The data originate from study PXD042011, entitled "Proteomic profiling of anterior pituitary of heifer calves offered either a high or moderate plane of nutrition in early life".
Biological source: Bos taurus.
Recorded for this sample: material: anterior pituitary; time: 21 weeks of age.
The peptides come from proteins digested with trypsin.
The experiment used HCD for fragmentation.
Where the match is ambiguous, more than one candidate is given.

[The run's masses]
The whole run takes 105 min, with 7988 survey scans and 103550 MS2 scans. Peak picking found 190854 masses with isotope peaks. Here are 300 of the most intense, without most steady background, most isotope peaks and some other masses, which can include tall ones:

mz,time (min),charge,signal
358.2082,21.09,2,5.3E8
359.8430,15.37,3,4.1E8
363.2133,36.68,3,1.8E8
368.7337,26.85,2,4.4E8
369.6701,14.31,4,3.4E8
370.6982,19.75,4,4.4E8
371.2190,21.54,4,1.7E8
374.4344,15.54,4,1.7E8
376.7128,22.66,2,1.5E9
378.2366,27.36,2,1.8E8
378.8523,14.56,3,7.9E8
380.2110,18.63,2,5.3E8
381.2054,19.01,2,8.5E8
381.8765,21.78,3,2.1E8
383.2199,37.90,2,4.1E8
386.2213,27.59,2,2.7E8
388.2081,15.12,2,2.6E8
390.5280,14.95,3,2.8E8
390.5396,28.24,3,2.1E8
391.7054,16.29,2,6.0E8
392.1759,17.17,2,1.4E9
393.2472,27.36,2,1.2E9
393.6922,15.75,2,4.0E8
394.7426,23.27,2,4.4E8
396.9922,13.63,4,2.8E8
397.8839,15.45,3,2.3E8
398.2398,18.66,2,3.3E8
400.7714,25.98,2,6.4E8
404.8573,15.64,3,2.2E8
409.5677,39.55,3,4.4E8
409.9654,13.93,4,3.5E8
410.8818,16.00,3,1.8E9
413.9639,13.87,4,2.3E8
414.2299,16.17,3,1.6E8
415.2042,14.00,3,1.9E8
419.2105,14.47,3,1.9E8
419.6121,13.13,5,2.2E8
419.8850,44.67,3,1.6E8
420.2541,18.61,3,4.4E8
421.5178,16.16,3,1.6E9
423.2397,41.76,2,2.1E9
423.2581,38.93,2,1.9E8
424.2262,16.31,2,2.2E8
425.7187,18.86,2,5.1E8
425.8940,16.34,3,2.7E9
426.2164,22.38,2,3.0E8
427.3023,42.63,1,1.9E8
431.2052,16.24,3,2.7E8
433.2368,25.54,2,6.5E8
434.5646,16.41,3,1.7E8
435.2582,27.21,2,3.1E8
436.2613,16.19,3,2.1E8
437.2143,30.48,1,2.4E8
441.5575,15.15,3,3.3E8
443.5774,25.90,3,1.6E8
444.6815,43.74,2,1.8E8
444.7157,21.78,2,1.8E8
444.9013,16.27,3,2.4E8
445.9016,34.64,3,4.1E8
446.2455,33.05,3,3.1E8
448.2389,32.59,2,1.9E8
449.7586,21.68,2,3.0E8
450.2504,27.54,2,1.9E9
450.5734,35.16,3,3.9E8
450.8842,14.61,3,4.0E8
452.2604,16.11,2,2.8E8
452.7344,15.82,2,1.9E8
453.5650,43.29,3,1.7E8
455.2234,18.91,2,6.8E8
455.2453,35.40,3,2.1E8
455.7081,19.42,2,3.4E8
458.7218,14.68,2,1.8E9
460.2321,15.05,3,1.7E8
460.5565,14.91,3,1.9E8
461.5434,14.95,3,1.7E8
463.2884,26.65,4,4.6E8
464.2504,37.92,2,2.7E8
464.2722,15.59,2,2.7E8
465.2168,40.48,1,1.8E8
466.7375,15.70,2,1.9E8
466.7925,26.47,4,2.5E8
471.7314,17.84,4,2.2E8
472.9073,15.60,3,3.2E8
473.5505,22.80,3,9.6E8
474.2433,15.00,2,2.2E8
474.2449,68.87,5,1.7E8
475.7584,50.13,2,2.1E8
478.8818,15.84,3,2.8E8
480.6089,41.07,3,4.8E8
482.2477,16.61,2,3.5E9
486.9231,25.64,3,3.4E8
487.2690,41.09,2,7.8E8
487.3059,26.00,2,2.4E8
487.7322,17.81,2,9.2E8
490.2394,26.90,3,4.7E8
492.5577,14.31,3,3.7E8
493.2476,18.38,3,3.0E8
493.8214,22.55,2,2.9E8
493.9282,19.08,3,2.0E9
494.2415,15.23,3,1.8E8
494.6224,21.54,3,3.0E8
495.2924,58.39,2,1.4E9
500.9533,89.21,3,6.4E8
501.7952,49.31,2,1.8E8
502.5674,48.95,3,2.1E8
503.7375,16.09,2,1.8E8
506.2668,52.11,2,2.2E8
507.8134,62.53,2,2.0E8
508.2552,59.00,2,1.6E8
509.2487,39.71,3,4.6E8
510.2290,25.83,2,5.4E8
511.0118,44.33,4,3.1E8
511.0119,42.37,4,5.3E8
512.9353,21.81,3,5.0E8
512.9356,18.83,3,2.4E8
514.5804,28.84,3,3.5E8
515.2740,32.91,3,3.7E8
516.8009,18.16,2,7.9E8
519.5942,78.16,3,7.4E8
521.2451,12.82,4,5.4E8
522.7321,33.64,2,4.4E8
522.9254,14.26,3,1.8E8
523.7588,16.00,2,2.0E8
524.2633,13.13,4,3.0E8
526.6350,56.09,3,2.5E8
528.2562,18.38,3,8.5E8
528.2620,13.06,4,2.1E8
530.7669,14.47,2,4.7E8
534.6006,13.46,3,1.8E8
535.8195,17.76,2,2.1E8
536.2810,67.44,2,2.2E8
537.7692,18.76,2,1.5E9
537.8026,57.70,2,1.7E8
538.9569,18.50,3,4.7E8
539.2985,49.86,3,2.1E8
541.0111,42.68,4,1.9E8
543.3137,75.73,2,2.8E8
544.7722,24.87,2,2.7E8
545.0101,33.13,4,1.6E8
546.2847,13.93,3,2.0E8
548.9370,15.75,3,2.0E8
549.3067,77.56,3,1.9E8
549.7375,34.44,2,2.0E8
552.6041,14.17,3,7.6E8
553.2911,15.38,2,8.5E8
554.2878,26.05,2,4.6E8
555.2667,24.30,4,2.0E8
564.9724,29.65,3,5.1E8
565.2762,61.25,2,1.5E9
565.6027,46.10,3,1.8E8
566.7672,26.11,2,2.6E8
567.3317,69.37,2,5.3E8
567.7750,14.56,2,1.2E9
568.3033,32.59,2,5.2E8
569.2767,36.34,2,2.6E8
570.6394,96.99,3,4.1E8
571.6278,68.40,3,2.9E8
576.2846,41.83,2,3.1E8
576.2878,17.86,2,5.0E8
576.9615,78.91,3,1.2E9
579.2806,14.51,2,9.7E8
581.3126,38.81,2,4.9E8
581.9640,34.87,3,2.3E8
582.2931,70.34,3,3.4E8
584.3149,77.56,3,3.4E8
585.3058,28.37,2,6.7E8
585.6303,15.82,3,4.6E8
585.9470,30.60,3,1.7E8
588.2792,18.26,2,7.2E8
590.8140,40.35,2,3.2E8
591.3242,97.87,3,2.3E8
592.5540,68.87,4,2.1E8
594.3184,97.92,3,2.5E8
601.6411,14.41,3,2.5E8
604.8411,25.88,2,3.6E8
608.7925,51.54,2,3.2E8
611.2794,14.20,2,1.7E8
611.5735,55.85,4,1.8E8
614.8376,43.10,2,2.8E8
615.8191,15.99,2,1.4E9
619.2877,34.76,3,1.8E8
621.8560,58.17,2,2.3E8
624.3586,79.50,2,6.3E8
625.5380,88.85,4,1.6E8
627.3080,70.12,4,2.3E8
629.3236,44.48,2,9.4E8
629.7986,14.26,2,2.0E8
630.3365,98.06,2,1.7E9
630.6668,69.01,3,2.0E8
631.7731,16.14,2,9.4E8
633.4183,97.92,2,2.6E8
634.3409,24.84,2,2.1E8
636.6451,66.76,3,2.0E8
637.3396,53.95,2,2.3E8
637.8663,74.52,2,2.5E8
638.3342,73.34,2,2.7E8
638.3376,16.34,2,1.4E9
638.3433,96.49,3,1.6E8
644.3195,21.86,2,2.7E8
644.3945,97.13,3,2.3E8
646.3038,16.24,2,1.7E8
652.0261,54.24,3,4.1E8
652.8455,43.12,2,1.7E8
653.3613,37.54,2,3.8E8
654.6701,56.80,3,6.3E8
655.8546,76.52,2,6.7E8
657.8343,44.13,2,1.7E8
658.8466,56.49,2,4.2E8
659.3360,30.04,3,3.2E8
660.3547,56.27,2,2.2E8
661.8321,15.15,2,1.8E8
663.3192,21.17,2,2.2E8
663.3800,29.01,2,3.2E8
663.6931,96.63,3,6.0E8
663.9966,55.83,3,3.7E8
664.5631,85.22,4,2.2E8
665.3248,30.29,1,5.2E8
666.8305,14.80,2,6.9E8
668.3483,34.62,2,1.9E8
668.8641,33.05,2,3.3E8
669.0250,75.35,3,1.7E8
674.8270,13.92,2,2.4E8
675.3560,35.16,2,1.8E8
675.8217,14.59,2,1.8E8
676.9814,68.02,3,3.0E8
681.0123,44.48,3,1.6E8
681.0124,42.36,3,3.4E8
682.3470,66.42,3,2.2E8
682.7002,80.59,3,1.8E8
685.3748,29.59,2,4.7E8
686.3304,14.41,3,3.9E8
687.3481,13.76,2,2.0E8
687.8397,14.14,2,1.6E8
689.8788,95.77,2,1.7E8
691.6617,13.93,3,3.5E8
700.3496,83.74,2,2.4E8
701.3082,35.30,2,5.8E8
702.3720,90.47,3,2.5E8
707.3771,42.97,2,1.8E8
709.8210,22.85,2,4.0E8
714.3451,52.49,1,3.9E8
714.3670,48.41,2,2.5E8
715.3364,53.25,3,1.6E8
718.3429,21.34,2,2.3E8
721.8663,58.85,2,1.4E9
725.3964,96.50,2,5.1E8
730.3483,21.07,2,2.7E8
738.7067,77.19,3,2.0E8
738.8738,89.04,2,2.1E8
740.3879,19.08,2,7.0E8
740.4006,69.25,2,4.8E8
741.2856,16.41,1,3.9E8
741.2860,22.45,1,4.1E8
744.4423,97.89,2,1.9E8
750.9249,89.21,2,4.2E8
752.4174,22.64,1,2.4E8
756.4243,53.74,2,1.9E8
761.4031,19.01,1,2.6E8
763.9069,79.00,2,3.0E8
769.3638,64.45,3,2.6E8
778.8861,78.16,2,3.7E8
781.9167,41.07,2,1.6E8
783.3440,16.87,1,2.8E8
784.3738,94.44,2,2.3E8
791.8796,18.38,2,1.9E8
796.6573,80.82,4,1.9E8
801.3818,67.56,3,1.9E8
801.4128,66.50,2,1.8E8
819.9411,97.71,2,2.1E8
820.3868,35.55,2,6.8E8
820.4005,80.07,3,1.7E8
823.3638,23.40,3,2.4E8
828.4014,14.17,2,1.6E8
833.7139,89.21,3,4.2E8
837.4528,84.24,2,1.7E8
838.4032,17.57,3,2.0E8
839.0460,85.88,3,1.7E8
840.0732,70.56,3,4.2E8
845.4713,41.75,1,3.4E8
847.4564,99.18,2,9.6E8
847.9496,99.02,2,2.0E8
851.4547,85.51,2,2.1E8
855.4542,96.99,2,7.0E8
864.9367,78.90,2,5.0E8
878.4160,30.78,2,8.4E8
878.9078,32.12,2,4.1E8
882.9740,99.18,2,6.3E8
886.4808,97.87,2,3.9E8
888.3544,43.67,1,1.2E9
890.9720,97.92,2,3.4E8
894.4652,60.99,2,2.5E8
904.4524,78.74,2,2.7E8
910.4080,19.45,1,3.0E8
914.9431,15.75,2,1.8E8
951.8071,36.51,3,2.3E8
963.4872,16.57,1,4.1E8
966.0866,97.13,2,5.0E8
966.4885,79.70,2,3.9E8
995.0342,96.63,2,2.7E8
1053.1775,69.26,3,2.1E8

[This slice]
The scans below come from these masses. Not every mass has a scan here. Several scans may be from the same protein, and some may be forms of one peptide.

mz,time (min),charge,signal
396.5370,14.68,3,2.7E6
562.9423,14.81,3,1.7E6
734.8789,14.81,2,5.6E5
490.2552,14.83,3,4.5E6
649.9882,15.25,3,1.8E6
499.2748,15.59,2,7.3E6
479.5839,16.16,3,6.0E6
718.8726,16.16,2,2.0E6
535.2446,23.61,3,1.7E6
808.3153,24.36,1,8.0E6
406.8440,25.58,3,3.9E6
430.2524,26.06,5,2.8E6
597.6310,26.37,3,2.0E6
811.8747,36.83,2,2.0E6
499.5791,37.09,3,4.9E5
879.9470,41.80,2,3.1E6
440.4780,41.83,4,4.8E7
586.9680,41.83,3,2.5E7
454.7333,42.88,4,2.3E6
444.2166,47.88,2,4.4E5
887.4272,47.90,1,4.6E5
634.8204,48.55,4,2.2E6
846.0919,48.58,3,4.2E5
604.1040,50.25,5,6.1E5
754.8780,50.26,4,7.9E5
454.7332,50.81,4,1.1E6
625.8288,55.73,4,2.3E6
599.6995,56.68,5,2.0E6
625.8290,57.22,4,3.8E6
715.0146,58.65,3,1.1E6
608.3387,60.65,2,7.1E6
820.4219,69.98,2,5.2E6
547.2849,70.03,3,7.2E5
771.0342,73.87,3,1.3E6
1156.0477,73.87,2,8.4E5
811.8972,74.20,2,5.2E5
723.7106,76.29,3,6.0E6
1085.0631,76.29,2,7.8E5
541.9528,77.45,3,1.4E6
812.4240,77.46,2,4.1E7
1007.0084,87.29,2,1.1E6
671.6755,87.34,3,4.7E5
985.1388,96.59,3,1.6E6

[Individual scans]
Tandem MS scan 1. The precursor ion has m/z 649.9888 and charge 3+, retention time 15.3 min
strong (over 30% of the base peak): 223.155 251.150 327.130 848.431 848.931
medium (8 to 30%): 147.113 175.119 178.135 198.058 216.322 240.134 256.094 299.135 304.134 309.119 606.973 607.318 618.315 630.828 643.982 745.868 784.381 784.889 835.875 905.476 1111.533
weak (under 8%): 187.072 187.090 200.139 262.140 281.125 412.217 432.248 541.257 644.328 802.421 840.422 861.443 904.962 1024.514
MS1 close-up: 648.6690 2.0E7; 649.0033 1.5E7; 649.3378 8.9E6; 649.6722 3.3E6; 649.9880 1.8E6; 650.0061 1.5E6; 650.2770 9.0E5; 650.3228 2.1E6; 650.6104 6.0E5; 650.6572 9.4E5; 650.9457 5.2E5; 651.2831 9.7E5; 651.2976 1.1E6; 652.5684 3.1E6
Interpretation: EGSALTEGAKEEKGEVADK
Confidence: fairly confident
Protein: Protein 4.1 (EPB41L3, E1B7S3)
Assignments: y1 147.113 | b2 187.072 | b3-H2O 256.094 | y2 262.140 | b4-H2O 327.130 | y4 432.248 | b6-H2O 541.257 | y18^3 606.973 | y6 618.315 | y12^2 630.828 | p-H2O^3 643.982 | y14^2 745.868 | y15^2 802.421

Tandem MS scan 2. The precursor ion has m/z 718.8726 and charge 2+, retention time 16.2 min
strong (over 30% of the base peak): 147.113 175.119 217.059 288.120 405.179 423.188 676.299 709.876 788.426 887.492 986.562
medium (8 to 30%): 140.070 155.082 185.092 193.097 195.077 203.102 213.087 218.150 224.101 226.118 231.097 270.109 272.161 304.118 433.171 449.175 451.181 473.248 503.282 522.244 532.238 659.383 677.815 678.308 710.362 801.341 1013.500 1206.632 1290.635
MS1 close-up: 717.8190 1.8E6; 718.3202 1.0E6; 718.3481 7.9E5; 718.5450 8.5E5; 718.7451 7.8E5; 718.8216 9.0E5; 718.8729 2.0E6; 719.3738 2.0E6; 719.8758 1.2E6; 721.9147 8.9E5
Interpretation: ETGYVVERPSTAK
Confidence: confident
Protein: BCL2 associated transcription factor 1 (BCLAF1, F1MQU4)
Assignments: y1 147.113 | PS internal 185.092 | a2 203.102 | b2-H2O 213.087 | y2 218.150 | b2 231.097 | b3-H2O 270.109 | b3 288.120 | a4 423.188 | b4-H2O 433.171 | b4 451.181 | y5 503.282 | b5-H2O 532.238 | y6 659.383 | p-NH3^2 710.362 | y7 788.426 | y8 887.492 | y9 986.562 | b9-H2O 1013.500 | b12 1290.635

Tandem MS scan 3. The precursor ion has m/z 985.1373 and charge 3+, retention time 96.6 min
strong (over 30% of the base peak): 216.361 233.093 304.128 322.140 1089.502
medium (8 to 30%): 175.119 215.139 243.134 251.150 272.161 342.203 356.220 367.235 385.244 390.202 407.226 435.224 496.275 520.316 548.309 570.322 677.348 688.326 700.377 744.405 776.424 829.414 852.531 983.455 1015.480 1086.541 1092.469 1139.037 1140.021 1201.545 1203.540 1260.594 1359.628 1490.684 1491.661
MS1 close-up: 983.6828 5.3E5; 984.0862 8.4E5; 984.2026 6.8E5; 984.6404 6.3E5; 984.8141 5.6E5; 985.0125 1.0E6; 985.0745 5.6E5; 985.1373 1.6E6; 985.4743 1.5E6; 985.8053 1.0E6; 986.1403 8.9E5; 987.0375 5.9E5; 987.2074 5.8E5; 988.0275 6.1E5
Interpretation: YSALLEVPDGFTAVMSADAWEERGPNK
Confidence: confident
Protein: Aminopeptidase B (RNPEP, G3X743)
Assignments: LE-CO internal 215.139 | b2-H2O 233.093 | LE internal 243.134 | SAL internal 272.161 | b3-H2O 304.128 | b3 322.140 | LEV internal 342.203 | LLE internal 356.220 | SALL internal 385.244 | b4 435.224 | a5 520.316 | b5 548.309 | b6 677.348 | y6 700.377 | b7 776.424 | y7 829.414 | y18^2 983.455 | y8 1015.480 | y9 1086.541 | y20^2 1089.502 | y21^2 1139.037 | y10 1201.545 | y22^2 1203.540 | y12 1359.628 | y13 1490.684

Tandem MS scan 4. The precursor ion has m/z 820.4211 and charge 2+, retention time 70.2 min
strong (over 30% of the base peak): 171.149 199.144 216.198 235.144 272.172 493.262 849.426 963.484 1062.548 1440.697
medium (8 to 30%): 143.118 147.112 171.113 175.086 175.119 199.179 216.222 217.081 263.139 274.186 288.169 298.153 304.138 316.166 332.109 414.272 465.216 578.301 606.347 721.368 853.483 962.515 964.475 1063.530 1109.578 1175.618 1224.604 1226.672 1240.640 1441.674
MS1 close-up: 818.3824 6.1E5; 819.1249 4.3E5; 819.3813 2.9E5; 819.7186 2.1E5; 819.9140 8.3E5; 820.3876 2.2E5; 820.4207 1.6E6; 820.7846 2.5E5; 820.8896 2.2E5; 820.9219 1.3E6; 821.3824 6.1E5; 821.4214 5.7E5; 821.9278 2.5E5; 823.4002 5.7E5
Interpretation: YVW[Oxidation]LVYEQEGPLK
Confidence: fairly confident
Protein: Phosphatidylethanolamine-binding protein 1 (PEBP1, P13696)
Assignments: y1 147.112 | a2 235.144 | b2 263.139 | y4 414.272 | b3 465.216 | b4 578.301 | y8 963.484 | y9 1062.548 | y10 1175.618

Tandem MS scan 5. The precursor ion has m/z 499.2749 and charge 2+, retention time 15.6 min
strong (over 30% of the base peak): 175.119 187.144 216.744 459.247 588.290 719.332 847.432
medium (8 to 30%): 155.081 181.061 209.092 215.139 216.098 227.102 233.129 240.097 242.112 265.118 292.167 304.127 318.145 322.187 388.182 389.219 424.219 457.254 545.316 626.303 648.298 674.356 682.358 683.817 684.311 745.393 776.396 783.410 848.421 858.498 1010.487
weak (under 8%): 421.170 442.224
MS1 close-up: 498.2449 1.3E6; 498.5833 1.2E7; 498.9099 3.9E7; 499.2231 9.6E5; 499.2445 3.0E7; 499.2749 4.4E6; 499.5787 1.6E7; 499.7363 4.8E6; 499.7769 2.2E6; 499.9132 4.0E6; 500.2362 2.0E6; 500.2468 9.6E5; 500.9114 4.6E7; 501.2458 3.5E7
Interpretation: TITPQNAPR
Confidence: confident
Protein: BCL2 associated transcription factor 1 (BCLAF1, F1MQU4)
Assignments: y1 175.119 | a2 187.144 | b2 215.139 | y4 457.254 | y6 682.358 | y7 783.410

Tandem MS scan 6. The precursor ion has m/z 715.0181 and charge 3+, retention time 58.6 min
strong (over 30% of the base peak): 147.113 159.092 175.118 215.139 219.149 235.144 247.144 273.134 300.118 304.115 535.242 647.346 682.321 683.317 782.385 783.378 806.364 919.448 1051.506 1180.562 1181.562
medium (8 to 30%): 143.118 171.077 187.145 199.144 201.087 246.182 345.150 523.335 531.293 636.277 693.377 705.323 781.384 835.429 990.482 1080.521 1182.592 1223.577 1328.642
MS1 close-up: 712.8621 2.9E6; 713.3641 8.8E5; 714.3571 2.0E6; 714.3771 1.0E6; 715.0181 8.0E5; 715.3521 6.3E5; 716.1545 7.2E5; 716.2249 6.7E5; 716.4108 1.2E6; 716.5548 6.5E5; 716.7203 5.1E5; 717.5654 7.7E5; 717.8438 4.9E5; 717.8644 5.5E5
Interpretation: RTFLETSTDTAITNEWEK as its M+1 isotope
Confidence: fairly confident
Protein: Protein 4.1 (EPB41L3, E1B7S3)
Assignments: y1 147.113 | W immonium 159.092 | b5 647.346 | y5 705.323 | y6 806.364 | b7 835.429 | y7 919.448 | y8 990.482 | b9 1051.506 | b11 1223.577

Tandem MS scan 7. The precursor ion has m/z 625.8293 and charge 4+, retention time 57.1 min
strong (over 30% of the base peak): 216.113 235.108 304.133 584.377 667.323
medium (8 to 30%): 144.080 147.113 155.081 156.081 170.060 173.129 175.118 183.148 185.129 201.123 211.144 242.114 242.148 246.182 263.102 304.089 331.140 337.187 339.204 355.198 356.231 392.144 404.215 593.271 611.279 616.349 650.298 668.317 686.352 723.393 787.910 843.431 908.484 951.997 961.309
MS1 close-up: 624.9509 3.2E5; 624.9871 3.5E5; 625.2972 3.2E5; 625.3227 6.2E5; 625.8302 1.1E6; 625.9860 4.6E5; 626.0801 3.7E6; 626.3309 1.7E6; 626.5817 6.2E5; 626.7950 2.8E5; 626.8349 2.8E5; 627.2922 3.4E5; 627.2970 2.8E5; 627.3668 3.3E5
Interpretation: [Carbamidomethyl]-WSGPLSLQEVDERPQHPLQVK
Confidence: doubtful
Protein: Phosphatidylethanolamine-binding protein 1 (PEBP1, P13696), if the peptide is right
Assignments: y1 147.113 | a1 216.113 | SGP internal 242.114 | y2 246.182 | b2 331.140 | PLQ internal 339.204 | SGPL internal 355.198 | y3-H2O 356.231 | y5 584.377 | y10^2 616.349 | b6-H2O 667.323 | y12^2 723.393 | y13^2 787.910 | y14-NH3^2 843.431 | y15^2 908.484 | y16^2 951.997

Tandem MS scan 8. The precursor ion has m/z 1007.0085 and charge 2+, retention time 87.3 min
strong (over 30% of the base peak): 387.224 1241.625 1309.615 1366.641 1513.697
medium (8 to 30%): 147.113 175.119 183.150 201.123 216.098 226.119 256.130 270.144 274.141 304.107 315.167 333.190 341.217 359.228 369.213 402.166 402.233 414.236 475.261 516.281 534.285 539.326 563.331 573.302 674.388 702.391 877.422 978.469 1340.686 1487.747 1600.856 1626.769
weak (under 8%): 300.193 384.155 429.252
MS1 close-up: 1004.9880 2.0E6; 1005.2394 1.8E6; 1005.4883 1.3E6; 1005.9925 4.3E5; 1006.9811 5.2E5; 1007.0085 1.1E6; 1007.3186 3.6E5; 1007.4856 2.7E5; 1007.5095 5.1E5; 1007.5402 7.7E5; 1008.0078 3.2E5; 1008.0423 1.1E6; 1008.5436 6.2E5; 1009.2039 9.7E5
Interpretation: ISSVLFGPAYTC[Carbamidomethyl]LEAATGR
Confidence: confident
Protein: Aminopeptidase B (RNPEP, G3X743)
Assignments: y1 175.119 | b2 201.123 | GPA internal 226.119 | SSV-H2O internal 256.130 | b3-H2O 270.144 | SSV internal 274.141 | SVL internal 300.193 | y3 333.190 | a4 359.228 | b4-H2O 369.213 | b4 387.224 | y5 475.261 | y8 877.422 | y9 978.469 | y12 1309.615 | y13 1366.641 | y14 1513.697 | y15 1626.769

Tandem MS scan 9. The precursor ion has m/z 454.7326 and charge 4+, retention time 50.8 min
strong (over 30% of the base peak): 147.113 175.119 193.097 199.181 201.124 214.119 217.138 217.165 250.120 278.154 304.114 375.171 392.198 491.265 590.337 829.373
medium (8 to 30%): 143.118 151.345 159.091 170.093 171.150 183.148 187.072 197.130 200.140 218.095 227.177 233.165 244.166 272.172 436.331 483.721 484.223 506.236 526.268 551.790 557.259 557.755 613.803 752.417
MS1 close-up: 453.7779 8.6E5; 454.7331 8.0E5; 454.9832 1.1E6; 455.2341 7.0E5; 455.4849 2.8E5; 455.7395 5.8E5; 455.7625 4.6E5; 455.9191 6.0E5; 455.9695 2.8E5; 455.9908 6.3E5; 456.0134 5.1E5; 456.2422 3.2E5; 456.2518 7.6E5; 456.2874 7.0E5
Interpretation: [Carbamidomethyl]-YREWHHFLVVNMK
Confidence: leaning
Protein: Phosphatidylethanolamine-binding protein 1 (PEBP1, P13696), if the peptide is right
Assignments: y1 147.113 | W immonium 159.091 | a1 193.097 | VN internal 214.119 | y2 278.154 | y3-NH3 375.171 | y3 392.198 | b6^2 483.721 | b6^2 13C 484.223 | y4 491.265 | b3 506.236 | b7^2 557.259 | b7^2 13C 557.755 | y5 590.337 | b8^2 613.803 | b5 829.373

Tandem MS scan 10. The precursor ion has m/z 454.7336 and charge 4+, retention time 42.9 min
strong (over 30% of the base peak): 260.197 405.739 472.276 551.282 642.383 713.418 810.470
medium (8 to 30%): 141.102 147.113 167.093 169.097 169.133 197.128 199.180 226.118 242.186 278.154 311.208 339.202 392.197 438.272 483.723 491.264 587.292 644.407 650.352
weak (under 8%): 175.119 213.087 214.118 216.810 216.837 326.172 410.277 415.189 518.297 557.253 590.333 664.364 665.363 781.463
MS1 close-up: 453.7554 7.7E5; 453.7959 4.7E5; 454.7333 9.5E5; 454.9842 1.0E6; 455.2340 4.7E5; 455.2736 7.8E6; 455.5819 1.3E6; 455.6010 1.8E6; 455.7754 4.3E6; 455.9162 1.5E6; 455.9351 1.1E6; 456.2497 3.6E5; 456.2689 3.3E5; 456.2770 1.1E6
Interpretation: YREWH[Carbamidomethyl]HFLVVNMK
Confidence: doubtful
Other candidates: [Carbamidomethyl]-YREWHHFLVVNMK - doubtful
Same sequence; the site is what is uncertain.
Protein: Phosphatidylethanolamine-binding protein 1 (PEBP1, P13696), if the peptide is right
Assignments, assuming the first: y1 147.113 | y2 278.154 | y3 392.197 | b5^2 415.189 | b6^2 483.723 | y4 491.264 | b7^2 557.253 | y5 590.333

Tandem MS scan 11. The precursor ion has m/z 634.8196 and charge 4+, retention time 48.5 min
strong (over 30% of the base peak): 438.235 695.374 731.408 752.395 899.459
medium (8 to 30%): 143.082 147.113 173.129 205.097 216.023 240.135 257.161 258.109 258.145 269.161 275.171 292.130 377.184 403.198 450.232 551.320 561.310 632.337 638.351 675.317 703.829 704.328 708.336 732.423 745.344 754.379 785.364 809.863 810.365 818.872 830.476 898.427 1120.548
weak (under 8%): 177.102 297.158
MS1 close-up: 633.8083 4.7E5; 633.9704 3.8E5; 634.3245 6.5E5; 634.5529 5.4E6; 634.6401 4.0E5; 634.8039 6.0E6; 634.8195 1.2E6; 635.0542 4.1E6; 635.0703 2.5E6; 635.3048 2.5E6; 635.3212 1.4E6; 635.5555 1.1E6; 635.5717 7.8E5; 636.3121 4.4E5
Interpretation: AASGKDTMGDLPRDPGHVVEQLSR
Confidence: fairly confident
Protein: Neuronal pentraxin 2 (NPTX2, A0AAA9SAB8)
Assignments: b2 143.082 | y10^2 561.310 | y5 632.337 | b14^2 708.336 | y6 731.408 | b16^2 785.364 | y7 830.476

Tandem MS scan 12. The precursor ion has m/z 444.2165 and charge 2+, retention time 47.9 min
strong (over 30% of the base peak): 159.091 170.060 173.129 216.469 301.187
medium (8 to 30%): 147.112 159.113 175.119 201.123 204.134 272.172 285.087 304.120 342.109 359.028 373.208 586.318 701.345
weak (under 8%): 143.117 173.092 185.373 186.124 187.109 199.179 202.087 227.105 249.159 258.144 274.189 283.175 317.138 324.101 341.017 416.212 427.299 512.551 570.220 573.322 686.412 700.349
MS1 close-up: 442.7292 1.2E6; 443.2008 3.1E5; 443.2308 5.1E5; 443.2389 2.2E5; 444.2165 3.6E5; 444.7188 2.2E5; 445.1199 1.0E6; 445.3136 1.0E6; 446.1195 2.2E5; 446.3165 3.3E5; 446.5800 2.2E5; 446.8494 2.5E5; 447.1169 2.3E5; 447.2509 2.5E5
Interpretation: WDGLDPGK
Confidence: confident
Protein: Phosphatidylethanolamine-binding protein 1 (PEBP1, P13696)
Assignments: y1 147.112 | W immonium 159.091 | y2-H2O 186.124 | y2-NH3 187.109 | y2 204.134 | y3-H2O 283.175 | y3 301.187 | y4 416.212 | y6 586.318 | y7 701.345

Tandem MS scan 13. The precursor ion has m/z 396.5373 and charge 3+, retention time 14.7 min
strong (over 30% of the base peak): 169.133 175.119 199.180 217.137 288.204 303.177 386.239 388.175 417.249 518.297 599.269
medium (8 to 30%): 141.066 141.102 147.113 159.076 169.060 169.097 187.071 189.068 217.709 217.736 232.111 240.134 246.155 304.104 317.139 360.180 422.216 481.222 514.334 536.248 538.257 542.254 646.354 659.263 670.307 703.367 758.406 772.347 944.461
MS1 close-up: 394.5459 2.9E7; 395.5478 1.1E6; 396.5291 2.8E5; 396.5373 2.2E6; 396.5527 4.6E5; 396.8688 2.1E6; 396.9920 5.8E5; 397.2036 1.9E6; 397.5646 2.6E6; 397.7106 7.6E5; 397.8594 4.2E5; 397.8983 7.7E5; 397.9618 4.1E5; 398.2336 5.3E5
Interpretation: C[Carbamidomethyl]RAPGGATELR
Confidence: confident
Protein: Aminopeptidase B (RNPEP, G3X743)
Assignments: b2^2 159.076 | y1 175.119 | y2 288.204 | b2 317.139 | a3 360.180 | b3 388.175 | y3 417.249 | y4 518.297 | b5 542.254 | b6 599.269 | y6 646.354 | b7 670.307 | y7 703.367

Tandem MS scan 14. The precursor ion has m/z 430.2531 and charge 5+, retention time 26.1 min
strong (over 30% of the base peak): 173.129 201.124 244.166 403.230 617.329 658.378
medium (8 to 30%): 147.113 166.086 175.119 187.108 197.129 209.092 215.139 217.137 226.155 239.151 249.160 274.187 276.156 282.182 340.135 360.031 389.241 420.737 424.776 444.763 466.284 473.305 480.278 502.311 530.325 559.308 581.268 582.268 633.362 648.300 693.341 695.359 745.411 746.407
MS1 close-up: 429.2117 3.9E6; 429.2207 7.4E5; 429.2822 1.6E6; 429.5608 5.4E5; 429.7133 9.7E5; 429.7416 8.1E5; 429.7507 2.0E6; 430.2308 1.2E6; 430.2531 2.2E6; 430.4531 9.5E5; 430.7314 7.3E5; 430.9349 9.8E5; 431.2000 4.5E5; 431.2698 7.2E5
Interpretation: VRPPGRAPGAEGGPPLRPLPR
Confidence: fairly confident
Protein: Cation-independent mannose-6-phosphate receptor (IGF2R, P08169)
Assignments: y1 175.119 | b2-NH3 239.151 | y7^2 424.776 | b9^2 444.763 | y8^2 473.305 | b10^2 480.278 | y10^2 530.325 | b20^3 658.378 | b16-H2O^2 746.407

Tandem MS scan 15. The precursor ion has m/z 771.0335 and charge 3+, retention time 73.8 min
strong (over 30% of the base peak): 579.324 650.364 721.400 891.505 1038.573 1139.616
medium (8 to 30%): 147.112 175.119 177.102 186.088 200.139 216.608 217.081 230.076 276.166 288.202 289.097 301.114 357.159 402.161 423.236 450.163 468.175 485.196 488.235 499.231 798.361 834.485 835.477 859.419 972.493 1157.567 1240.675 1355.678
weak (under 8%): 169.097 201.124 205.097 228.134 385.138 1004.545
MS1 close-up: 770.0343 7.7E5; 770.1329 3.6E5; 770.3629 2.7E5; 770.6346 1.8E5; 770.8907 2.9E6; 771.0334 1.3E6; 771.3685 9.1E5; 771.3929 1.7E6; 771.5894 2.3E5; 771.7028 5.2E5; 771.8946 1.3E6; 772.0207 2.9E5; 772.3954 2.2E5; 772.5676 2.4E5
Interpretation: AGC[Carbamidomethyl]PLPAMPMQGGALSPEEELR
Confidence: fairly confident
Protein: Neuronal pentraxin 2 (NPTX2, A0AAA9SAB8)
Assignments: y1 175.119 | y2 288.202 | b3 289.097 | b5 499.231 | b8 798.361 | y7 859.419 | y8 972.493 | y11 1157.567
Likely interfering peptide: ANDTTFGLAAGVFTR (2+, m/z 770.89): b2 186.088 | y2 276.166 | b3 301.114 | b4 402.161 | y3 423.236 | y5 579.324 | y6 650.364 | y7 721.400 | y8 834.485 | y9 891.505 | y10 1038.573 | y11 1139.616

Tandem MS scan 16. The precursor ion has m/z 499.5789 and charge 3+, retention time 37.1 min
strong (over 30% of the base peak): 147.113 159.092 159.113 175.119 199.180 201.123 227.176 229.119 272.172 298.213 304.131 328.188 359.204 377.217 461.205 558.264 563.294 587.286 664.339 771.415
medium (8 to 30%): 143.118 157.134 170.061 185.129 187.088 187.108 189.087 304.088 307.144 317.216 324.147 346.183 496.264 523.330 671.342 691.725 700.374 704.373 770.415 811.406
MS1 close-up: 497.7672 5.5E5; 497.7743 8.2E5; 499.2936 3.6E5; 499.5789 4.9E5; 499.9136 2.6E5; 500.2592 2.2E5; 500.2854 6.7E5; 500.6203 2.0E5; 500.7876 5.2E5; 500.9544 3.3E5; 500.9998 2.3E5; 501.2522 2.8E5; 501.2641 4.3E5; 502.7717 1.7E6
Interpretation: WHHIC[Carbamidomethyl]VTWTTR
Confidence: confident
Protein: Neuronal pentraxin 2 (NPTX2, A0AAA9SAB8)
Assignments: W immonium 159.092 | y1 175.119 | b2 324.147 | y3-H2O 359.204 | y3 377.217 | b3 461.205 | y4 563.294 | y5 664.339

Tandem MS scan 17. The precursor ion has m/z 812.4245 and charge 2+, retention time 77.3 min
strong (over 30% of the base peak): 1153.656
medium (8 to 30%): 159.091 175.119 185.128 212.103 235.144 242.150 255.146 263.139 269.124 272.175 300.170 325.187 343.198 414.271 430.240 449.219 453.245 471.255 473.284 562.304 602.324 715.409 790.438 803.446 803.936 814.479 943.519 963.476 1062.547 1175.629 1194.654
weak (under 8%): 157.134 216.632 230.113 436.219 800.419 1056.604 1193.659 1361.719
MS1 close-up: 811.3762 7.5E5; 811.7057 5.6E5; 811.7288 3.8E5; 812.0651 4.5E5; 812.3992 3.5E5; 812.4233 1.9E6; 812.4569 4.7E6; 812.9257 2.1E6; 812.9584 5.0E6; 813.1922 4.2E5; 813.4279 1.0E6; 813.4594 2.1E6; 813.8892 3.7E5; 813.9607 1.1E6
Compared with scan 4, the neutral mass is about 15.99 Da lighter. Recurring here: scan 4's b2, y4, y8, y9 and y10. Shifted by that mass: that scan's b3 to 449.219, b4 to 562.304.
Interpretation: YVWLVYEQEGPLK
Confidence: confident
Protein: Phosphatidylethanolamine-binding protein 1 (PEBP1, P13696)
Assignments: W immonium 159.091 | a2 235.144 | b2 263.139 | y4 414.271 | b3 449.219 | b4 562.304 | y7 800.419 | y8 963.476 | y9 1062.547 | y10 1175.629 | y11 1361.719
Likely interfering peptide: LAGTQPLEVLEAVQR (2+, m/z 812.46): y1 175.119 | b2 185.128 | b3 242.150 | b4 343.198 | b5 471.255 | y4 473.284 | y5 602.324 | y6 715.409 | y7 814.479 | y8 943.519 | y9 1056.604 | y10 1153.656

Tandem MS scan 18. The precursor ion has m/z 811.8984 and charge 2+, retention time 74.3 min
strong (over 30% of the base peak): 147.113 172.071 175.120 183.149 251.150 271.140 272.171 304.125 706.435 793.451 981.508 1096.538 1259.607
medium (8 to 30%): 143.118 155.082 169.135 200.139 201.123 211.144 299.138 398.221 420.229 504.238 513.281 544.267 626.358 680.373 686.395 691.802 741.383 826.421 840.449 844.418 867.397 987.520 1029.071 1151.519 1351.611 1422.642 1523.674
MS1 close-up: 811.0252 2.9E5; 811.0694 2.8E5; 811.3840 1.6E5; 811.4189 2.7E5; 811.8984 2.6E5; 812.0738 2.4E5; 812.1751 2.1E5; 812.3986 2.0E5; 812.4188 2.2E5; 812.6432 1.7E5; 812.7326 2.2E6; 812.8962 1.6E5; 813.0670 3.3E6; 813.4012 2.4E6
Interpretation: LSYYDGMIQLTYR
Confidence: confident
Protein: Cation-independent mannose-6-phosphate receptor (IGF2R, P08169)
Assignments: y1 175.120 | b2 201.123 | y5 680.373 | y6 793.451 | y8 981.508 | y9 1096.538 | y10 1259.607

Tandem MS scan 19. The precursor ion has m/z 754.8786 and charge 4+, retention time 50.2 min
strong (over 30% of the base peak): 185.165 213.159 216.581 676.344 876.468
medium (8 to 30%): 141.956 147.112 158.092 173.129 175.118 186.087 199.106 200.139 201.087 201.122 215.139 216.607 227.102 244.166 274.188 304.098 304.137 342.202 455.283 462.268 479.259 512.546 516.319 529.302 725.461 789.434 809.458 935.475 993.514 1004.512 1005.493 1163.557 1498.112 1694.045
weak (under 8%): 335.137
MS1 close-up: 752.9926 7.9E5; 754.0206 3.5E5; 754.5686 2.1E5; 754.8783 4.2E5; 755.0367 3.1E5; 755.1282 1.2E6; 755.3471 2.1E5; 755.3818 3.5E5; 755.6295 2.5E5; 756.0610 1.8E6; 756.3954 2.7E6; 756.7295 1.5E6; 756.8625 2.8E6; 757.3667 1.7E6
Interpretation: LVEIVHPSQEEDRHSNAAQSLC[Carbamidomethyl]EIVR
Confidence: fairly confident
Protein: Protein phosphatase 6 regulatory subunit 3 (PPP6R3, A0A3Q1MMR9)
Assignments: y1-NH3 158.092 | SL-CO internal 173.129 | y1 175.118 | a2 185.165 | NA internal 186.087 | SL internal 201.122 | b2 213.159 | y2 274.188 | b3 342.202 | b4 455.283 | EIVH internal 479.259 | y4 516.319 | y5 676.344 | y6 789.434 | y7 876.468 | y8 1004.512 | y20^2 1163.557

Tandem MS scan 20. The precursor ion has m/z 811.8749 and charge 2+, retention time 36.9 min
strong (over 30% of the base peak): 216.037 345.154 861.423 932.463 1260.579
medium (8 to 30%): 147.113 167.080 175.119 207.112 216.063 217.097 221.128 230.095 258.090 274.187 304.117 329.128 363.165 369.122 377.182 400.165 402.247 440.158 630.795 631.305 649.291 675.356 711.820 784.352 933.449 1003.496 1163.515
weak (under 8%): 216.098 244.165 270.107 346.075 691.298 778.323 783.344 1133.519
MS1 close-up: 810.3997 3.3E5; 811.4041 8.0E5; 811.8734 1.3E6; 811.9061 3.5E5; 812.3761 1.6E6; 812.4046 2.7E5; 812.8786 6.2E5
Interpretation: FSQPC[Carbamidomethyl]AAGEC[Carbamidomethyl]LQVR
Confidence: confident
Protein: Aminopeptidase B (RNPEP, G3X743)
Assignments: y1 175.119 | a2 207.112 | SQ internal 216.098 | b2-H2O 217.097 | PC[Carbamidomethyl]-CO internal 230.095 | PC[Carbamidomethyl] internal 258.090 | y2 274.187 | PC[Carbamidomethyl]A internal 329.128 | b3-H2O 345.154 | b3 363.165 | PC[Carbamidomethyl]AA internal 400.165 | y3 402.247 | y11^2 630.795 | y5 675.356 | y7 861.423 | y8 932.463 | y9 1003.496 | y10 1163.515 | y11 1260.579

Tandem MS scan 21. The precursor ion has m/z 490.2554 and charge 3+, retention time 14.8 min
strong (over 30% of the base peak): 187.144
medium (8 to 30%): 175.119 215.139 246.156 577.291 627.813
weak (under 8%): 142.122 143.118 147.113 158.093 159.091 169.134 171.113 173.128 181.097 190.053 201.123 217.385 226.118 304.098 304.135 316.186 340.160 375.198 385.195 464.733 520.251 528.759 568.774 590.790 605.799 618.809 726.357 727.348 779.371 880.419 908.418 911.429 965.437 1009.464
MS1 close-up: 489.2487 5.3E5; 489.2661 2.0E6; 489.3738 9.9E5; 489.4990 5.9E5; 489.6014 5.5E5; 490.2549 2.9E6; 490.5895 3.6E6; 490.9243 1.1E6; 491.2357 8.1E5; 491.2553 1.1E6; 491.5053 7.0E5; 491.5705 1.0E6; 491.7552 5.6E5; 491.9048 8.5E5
Interpretation: TITPQNAPRDEAR
Confidence: confident
Protein: BCL2 associated transcription factor 1 (BCLAF1, F1MQU4)
Assignments: y1-NH3 158.093 | y1 175.119 | a2 187.144 | b2 215.139 | PQ internal 226.118 | y2 246.156 | b3 316.186 | PQN internal 340.160 | y3 375.198 | y10^3 385.195 | y8^2 464.733 | y9-NH3^2 520.251 | y9^2 528.759 | y10-NH3^2 568.774 | y10^2 577.291 | y11-H2O^2 618.809 | y11^2 627.813 | y6-NH3 726.357 | y8-NH3 911.429

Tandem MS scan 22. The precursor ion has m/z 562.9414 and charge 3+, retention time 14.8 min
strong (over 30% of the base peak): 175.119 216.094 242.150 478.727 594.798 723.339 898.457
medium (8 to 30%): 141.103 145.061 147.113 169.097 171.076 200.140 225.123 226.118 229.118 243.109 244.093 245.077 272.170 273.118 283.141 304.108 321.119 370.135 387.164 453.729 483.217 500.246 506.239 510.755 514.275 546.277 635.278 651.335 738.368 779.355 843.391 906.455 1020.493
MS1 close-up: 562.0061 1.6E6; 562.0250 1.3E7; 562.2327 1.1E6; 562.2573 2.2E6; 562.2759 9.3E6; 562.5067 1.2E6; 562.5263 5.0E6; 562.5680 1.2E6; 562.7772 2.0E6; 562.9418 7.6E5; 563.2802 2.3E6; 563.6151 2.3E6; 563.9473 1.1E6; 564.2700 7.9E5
Interpretation: TGTPGTAATRDGEAPER
Confidence: tentative
Protein: RAB37, member RAS oncogene family (RAB37, A0ABI0NQ13), if the peptide is right
Assignments: y1 175.119 | b11-H2O^2 506.239 | b14-NH3^2 635.278
Likely interfering peptide: SGQNLPAGGPASHQNPR (3+, m/z 563.28): b2 145.061 | y2 272.170 | b3 273.118 | b4 387.164 | b5 500.246 | y4 514.275 | y5 651.335 | y6 738.368 | y8 906.455 | y10 1020.493

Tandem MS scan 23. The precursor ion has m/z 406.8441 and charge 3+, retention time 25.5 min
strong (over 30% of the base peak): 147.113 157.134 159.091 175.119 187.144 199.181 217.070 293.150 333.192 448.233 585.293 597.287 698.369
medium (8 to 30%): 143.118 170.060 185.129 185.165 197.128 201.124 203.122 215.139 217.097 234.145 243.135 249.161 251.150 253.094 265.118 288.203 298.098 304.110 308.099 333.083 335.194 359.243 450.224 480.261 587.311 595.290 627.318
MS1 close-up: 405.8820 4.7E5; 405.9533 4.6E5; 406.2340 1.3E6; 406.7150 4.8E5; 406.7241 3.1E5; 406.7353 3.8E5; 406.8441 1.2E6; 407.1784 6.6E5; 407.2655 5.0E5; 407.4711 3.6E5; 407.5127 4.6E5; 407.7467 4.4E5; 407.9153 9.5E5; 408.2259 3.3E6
Interpretation: NDHQEDFWK
Confidence: leaning
Protein: Aminopeptidase B (RNPEP, G3X743), if the peptide is right
Assignments: y1 147.113 | W immonium 159.091 | b5-NH3^2 304.110 | y2 333.192 | y3 480.261 | y4 595.290

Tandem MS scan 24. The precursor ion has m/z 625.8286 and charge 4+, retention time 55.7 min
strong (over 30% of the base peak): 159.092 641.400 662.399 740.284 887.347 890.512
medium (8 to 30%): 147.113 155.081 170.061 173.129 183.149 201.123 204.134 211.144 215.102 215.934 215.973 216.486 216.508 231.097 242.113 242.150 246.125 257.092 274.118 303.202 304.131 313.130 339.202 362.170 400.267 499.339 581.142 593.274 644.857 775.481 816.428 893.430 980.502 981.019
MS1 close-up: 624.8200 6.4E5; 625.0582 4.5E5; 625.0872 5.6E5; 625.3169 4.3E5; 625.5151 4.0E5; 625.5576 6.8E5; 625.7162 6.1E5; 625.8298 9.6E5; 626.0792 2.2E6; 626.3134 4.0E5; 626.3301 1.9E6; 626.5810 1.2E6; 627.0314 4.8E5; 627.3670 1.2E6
Interpretation: no confident match

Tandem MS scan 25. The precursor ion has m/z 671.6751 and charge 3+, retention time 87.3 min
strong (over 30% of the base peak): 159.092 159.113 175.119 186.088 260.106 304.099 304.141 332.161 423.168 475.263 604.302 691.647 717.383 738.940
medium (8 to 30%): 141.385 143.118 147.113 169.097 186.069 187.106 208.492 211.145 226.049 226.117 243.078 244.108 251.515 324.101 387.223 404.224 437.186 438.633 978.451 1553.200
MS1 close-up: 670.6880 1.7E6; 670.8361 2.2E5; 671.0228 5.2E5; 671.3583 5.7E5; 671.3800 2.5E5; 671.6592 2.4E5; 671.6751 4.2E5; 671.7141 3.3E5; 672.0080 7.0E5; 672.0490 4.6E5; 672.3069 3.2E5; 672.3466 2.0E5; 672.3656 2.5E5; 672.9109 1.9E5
Same neutral mass as scan 8, at another charge and at about the same time. Shared peaks include scan 8's b4, y1 and y5.
Interpretation: ISSVLFGPAYTC[Carbamidomethyl]LEAATGR
Confidence: fairly confident
Protein: Aminopeptidase B (RNPEP, G3X743)
Assignments: y1 175.119 | GPA internal 226.117 | PAY internal 332.161 | b4 387.223 | y4 404.224 | y5 475.263 | y6 604.302 | y7 717.383

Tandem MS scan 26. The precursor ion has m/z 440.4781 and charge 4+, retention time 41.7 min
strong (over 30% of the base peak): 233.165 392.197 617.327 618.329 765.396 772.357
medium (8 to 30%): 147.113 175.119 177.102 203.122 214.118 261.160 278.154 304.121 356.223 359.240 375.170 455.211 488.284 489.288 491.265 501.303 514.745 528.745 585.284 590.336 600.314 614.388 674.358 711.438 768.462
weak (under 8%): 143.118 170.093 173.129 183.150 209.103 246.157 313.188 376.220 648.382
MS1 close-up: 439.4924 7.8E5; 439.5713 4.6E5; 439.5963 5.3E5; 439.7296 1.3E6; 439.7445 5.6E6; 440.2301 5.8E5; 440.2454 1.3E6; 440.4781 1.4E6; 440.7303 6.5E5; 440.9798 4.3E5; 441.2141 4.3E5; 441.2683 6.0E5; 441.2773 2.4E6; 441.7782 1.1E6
Interpretation: YREWHHFLVVNMK
Confidence: confident
Protein: Phosphatidylethanolamine-binding protein 1 (PEBP1, P13696)
Assignments: y1 147.113 | y2 278.154 | VVN internal 313.188 | y3-NH3 375.170 | y3 392.197 | b6^2 455.211 | y4 491.265 | b7^2 528.745 | b8^2 585.284 | y5 590.336 | b5 772.357

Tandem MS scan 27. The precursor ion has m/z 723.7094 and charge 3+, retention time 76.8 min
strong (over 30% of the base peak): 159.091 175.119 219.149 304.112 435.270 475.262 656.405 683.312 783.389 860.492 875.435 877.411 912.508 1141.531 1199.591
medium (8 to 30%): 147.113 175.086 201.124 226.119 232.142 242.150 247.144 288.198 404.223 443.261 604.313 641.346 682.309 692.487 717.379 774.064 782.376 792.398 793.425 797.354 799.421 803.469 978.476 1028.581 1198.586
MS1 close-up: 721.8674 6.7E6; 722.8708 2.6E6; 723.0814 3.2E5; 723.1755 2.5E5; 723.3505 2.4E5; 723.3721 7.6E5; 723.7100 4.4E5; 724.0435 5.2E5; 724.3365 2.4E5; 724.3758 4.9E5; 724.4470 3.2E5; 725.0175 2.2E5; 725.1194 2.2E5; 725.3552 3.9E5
Against scan 25, this peptide measures about 156.10 Da heavier. Shared peaks include scan 25's y1, y4, y5, y6 and y7.
Interpretation: RISSVLFGPAYTC[Carbamidomethyl]LEAATGR
Confidence: confident
Protein: Aminopeptidase B (RNPEP, G3X743)
Assignments: y1 175.119 | GPA internal 226.119 | y2 232.142 | y4 404.223 | y5 475.262 | y6 604.313 | b6 656.405 | y7 717.379 | b7 803.469 | b8 860.492 | y8 877.411 | y9 978.476 | b10 1028.581 | y10 1141.531

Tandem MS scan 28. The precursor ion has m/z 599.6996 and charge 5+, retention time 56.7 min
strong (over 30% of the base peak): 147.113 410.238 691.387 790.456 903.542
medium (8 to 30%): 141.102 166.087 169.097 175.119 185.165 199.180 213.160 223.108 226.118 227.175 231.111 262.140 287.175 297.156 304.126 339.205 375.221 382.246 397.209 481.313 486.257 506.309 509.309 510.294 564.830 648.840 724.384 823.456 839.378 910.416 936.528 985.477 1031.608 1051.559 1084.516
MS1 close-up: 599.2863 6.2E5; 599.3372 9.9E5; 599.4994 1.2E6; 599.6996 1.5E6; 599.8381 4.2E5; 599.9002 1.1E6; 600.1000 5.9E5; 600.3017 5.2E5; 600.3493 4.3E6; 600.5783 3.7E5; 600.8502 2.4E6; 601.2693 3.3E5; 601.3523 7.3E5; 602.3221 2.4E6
Interpretation: QFAGPHFAAVNSNNEIIVTDFHNHSVK as its M+1 isotope
Confidence: tentative
Protein: Tripartite motif-containing protein 2 (TRIM2, A4IF63), if the peptide is right
Assignments: y1 147.113 | y11^2 648.840 | b8-NH3 839.378 | b9-NH3 910.416 | y9 1084.516

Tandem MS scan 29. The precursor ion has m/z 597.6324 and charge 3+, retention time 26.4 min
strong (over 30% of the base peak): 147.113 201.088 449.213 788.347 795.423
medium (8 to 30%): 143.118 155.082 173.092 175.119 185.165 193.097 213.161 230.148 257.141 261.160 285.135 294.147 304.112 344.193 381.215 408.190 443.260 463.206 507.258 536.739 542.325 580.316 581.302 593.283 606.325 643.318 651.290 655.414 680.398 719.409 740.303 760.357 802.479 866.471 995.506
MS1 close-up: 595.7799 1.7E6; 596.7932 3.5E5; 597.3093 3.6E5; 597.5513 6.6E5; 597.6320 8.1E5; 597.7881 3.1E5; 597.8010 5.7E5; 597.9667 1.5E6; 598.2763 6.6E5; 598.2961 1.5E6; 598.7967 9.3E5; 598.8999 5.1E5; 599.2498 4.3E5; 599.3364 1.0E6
Interpretation: YREW[Oxidation]HHFLVVNM[Oxidation]K
Confidence: leaning
Protein: Phosphatidylethanolamine-binding protein 1 (PEBP1, P13696), if the peptide is right
Assignments: y1 147.113 | LV-CO internal 185.165 | LV internal 213.161 | y2-CH4SO 230.148 | HF-CO internal 257.141 | FL internal 261.160 | HF internal 285.135 | y2 294.147 | y3-CH4SO 344.193 | y3 408.190 | y4-CH4SO 443.260 | b3 449.213 | b6^2 463.206 | y4 507.258 | b7^2 536.739 | y5-CH4SO 542.325 | b8^2 593.283 | y5 606.325 | b4 651.290 | y6-CH4SO 655.414 | y6 719.409 | b5 788.347 | y7-CH4SO 802.479 | y7 866.471

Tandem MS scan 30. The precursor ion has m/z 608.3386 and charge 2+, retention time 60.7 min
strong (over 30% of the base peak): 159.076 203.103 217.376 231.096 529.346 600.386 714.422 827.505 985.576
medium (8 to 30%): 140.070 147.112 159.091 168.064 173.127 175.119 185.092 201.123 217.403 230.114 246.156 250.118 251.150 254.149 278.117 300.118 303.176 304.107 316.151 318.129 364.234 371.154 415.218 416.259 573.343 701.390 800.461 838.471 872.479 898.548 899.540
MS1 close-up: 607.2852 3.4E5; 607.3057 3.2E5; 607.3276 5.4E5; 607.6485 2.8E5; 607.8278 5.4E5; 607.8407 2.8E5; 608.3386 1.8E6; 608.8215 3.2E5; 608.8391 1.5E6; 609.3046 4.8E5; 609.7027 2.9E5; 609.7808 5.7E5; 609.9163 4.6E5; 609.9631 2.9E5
Interpretation: TESALNALLQR
Confidence: confident
Protein: Neuronal pentraxin 2 (NPTX2, A0AAA9SAB8)
Assignments: SA internal 159.076 | y1 175.119 | a2 203.103 | b2 231.096 | b3-H2O 300.118 | y2 303.176 | b3 318.129 | b4-H2O 371.154 | y3 416.259 | y4 529.346 | y5 600.386 | y6 714.422 | y7 827.505 | y8 898.548 | y9 985.576

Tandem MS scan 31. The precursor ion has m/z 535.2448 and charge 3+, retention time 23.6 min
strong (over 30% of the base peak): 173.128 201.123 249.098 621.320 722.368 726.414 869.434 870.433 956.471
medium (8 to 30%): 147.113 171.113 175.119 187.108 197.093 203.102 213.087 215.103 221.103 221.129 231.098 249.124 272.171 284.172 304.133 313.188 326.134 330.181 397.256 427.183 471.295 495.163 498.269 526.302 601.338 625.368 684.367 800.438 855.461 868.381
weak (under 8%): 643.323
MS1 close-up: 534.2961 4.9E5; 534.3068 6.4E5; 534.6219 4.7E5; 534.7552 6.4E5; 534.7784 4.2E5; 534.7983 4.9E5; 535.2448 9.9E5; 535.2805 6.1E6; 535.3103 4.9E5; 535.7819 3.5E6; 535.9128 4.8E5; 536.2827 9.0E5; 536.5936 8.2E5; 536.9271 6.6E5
Interpretation: [Gln->pyro-Glu]-QHMDVTGEDHPLNK
Confidence: fairly confident
Protein: Aminopeptidase B (RNPEP, G3X743)
Assignments: y1 147.113 | a2 221.103 | b2 249.098 | y4 471.295 | b4 495.163
Likely interfering peptide: ISFTGSTATGK (2+, m/z 535.28): b2 201.123 | y7 621.320 | y8 722.368 | y9 869.434 | y10 956.471

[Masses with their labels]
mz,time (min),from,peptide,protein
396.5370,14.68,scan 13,C[Carbamidomethyl]RAPGGATELR,RNPEP
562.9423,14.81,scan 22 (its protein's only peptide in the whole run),TGTPGTAATRDGEAPER (uncertain),"RAB37, if the peptide is right (rests on one peptide)"
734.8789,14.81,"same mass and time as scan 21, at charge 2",TITPQNAPRDEAR,BCLAF1
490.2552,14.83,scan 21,TITPQNAPRDEAR,BCLAF1
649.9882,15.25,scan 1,EGSALTEGAKEEKGEVADK,EPB41L3
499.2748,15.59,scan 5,TITPQNAPR,BCLAF1
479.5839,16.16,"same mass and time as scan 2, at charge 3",ETGYVVERPSTAK,BCLAF1
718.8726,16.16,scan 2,ETGYVVERPSTAK,BCLAF1
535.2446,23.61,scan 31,[Gln->pyro-Glu]-QHMDVTGEDHPLNK,RNPEP
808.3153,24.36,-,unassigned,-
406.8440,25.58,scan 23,NDHQEDFWK (uncertain),"RNPEP, if the peptide is right"
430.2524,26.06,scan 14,VRPPGRAPGAEGGPPLRPLPR,IGF2R
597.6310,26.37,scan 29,YREW[Oxidation]HHFLVVNM[Oxidation]K (uncertain),"PEBP1, if the peptide is right"
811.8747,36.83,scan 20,FSQPC[Carbamidomethyl]AAGEC[Carbamidomethyl]LQVR,RNPEP
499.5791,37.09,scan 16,WHHIC[Carbamidomethyl]VTWTTR,NPTX2
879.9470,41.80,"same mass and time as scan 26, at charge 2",YREWHHFLVVNMK,PEBP1
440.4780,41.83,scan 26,YREWHHFLVVNMK,PEBP1
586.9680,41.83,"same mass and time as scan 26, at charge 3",YREWHHFLVVNMK,PEBP1
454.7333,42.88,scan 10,YREWH[Carbamidomethyl]HFLVVNMK (only a guess),"PEBP1, if the peptide is right"
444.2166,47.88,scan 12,WDGLDPGK,PEBP1
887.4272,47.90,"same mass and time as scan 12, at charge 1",WDGLDPGK,PEBP1
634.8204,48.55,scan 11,AASGKDTMGDLPRDPGHVVEQLSR,NPTX2
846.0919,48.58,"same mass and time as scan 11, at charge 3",AASGKDTMGDLPRDPGHVVEQLSR,NPTX2
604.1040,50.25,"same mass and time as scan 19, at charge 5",LVEIVHPSQEEDRHSNAAQSLC[Carbamidomethyl]EIVR,PPP6R3
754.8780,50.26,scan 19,LVEIVHPSQEEDRHSNAAQSLC[Carbamidomethyl]EIVR,PPP6R3
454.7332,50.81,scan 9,[Carbamidomethyl]-YREWHHFLVVNMK (uncertain),"PEBP1, if the peptide is right"
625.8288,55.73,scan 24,unassigned,-
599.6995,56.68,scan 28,QFAGPHFAAVNSNNEIIVTDFHNHSVK as its M+1 isotope (uncertain),"TRIM2, if the peptide is right"
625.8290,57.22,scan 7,[Carbamidomethyl]-WSGPLSLQEVDERPQHPLQVK (only a guess),"PEBP1, if the peptide is right"
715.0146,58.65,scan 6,RTFLETSTDTAITNEWEK as its M+1 isotope,EPB41L3
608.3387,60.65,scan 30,TESALNALLQR,NPTX2
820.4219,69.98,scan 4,YVW[Oxidation]LVYEQEGPLK,PEBP1
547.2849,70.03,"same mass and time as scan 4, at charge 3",YVW[Oxidation]LVYEQEGPLK,PEBP1
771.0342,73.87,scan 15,AGC[Carbamidomethyl]PLPAMPMQGGALSPEEELR,NPTX2
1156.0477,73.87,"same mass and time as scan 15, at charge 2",AGC[Carbamidomethyl]PLPAMPMQGGALSPEEELR,NPTX2
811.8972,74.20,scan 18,LSYYDGMIQLTYR,IGF2R
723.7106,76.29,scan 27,RISSVLFGPAYTC[Carbamidomethyl]LEAATGR,RNPEP
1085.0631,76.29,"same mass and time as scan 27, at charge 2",RISSVLFGPAYTC[Carbamidomethyl]LEAATGR,RNPEP
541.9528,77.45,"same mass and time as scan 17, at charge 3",YVWLVYEQEGPLK,PEBP1
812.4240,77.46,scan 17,YVWLVYEQEGPLK,PEBP1
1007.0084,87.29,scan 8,ISSVLFGPAYTC[Carbamidomethyl]LEAATGR,RNPEP
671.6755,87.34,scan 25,ISSVLFGPAYTC[Carbamidomethyl]LEAATGR,RNPEP
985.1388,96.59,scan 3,YSALLEVPDGFTAVMSADAWEERGPNK,RNPEP

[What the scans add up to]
- Scans 1 and 6: 2 peptides of Protein 4.1 (EPB41L3, E1B7S3). These scans cover residues 743-760 and 901-919 of its 1095 residues.
- Scans 2, 5 and 21: 3 peptides of BCL2 associated transcription factor 1 (BCLAF1, F1MQU4). These scans cover residues 302-314 and 461-473 of its 919 residues.
- Scans 3, 8, 13, 20, 25, 27 and 31: 6 peptides of Aminopeptidase B (RNPEP, G3X743). These scans cover residues 65-75, 124-137, 189-215, 355-374 and 379-392 of its 649 residues. Scan 23 may belong here too.
- Scans 4, 12, 17 and 26: 3 peptides of Phosphatidylethanolamine-binding protein 1 (PEBP1, P13696). These scans cover residues 55-62, 81-93 and 120-132 of its 187 residues. Scans 7, 9, 10 and 29 may belong here too.
- Scans 11, 15, 16 and 30: 4 peptides of Neuronal pentraxin 2 (NPTX2, A0AAA9SAB8). These scans cover residues 39-60, 106-129, 198-208 and 331-341 of its 453 residues.
- Scans 14 and 18: 2 peptides of Cation-independent mannose-6-phosphate receptor (IGF2R, P08169). These scans cover residues 706-718 and 2433-2453 of its 2499 residues.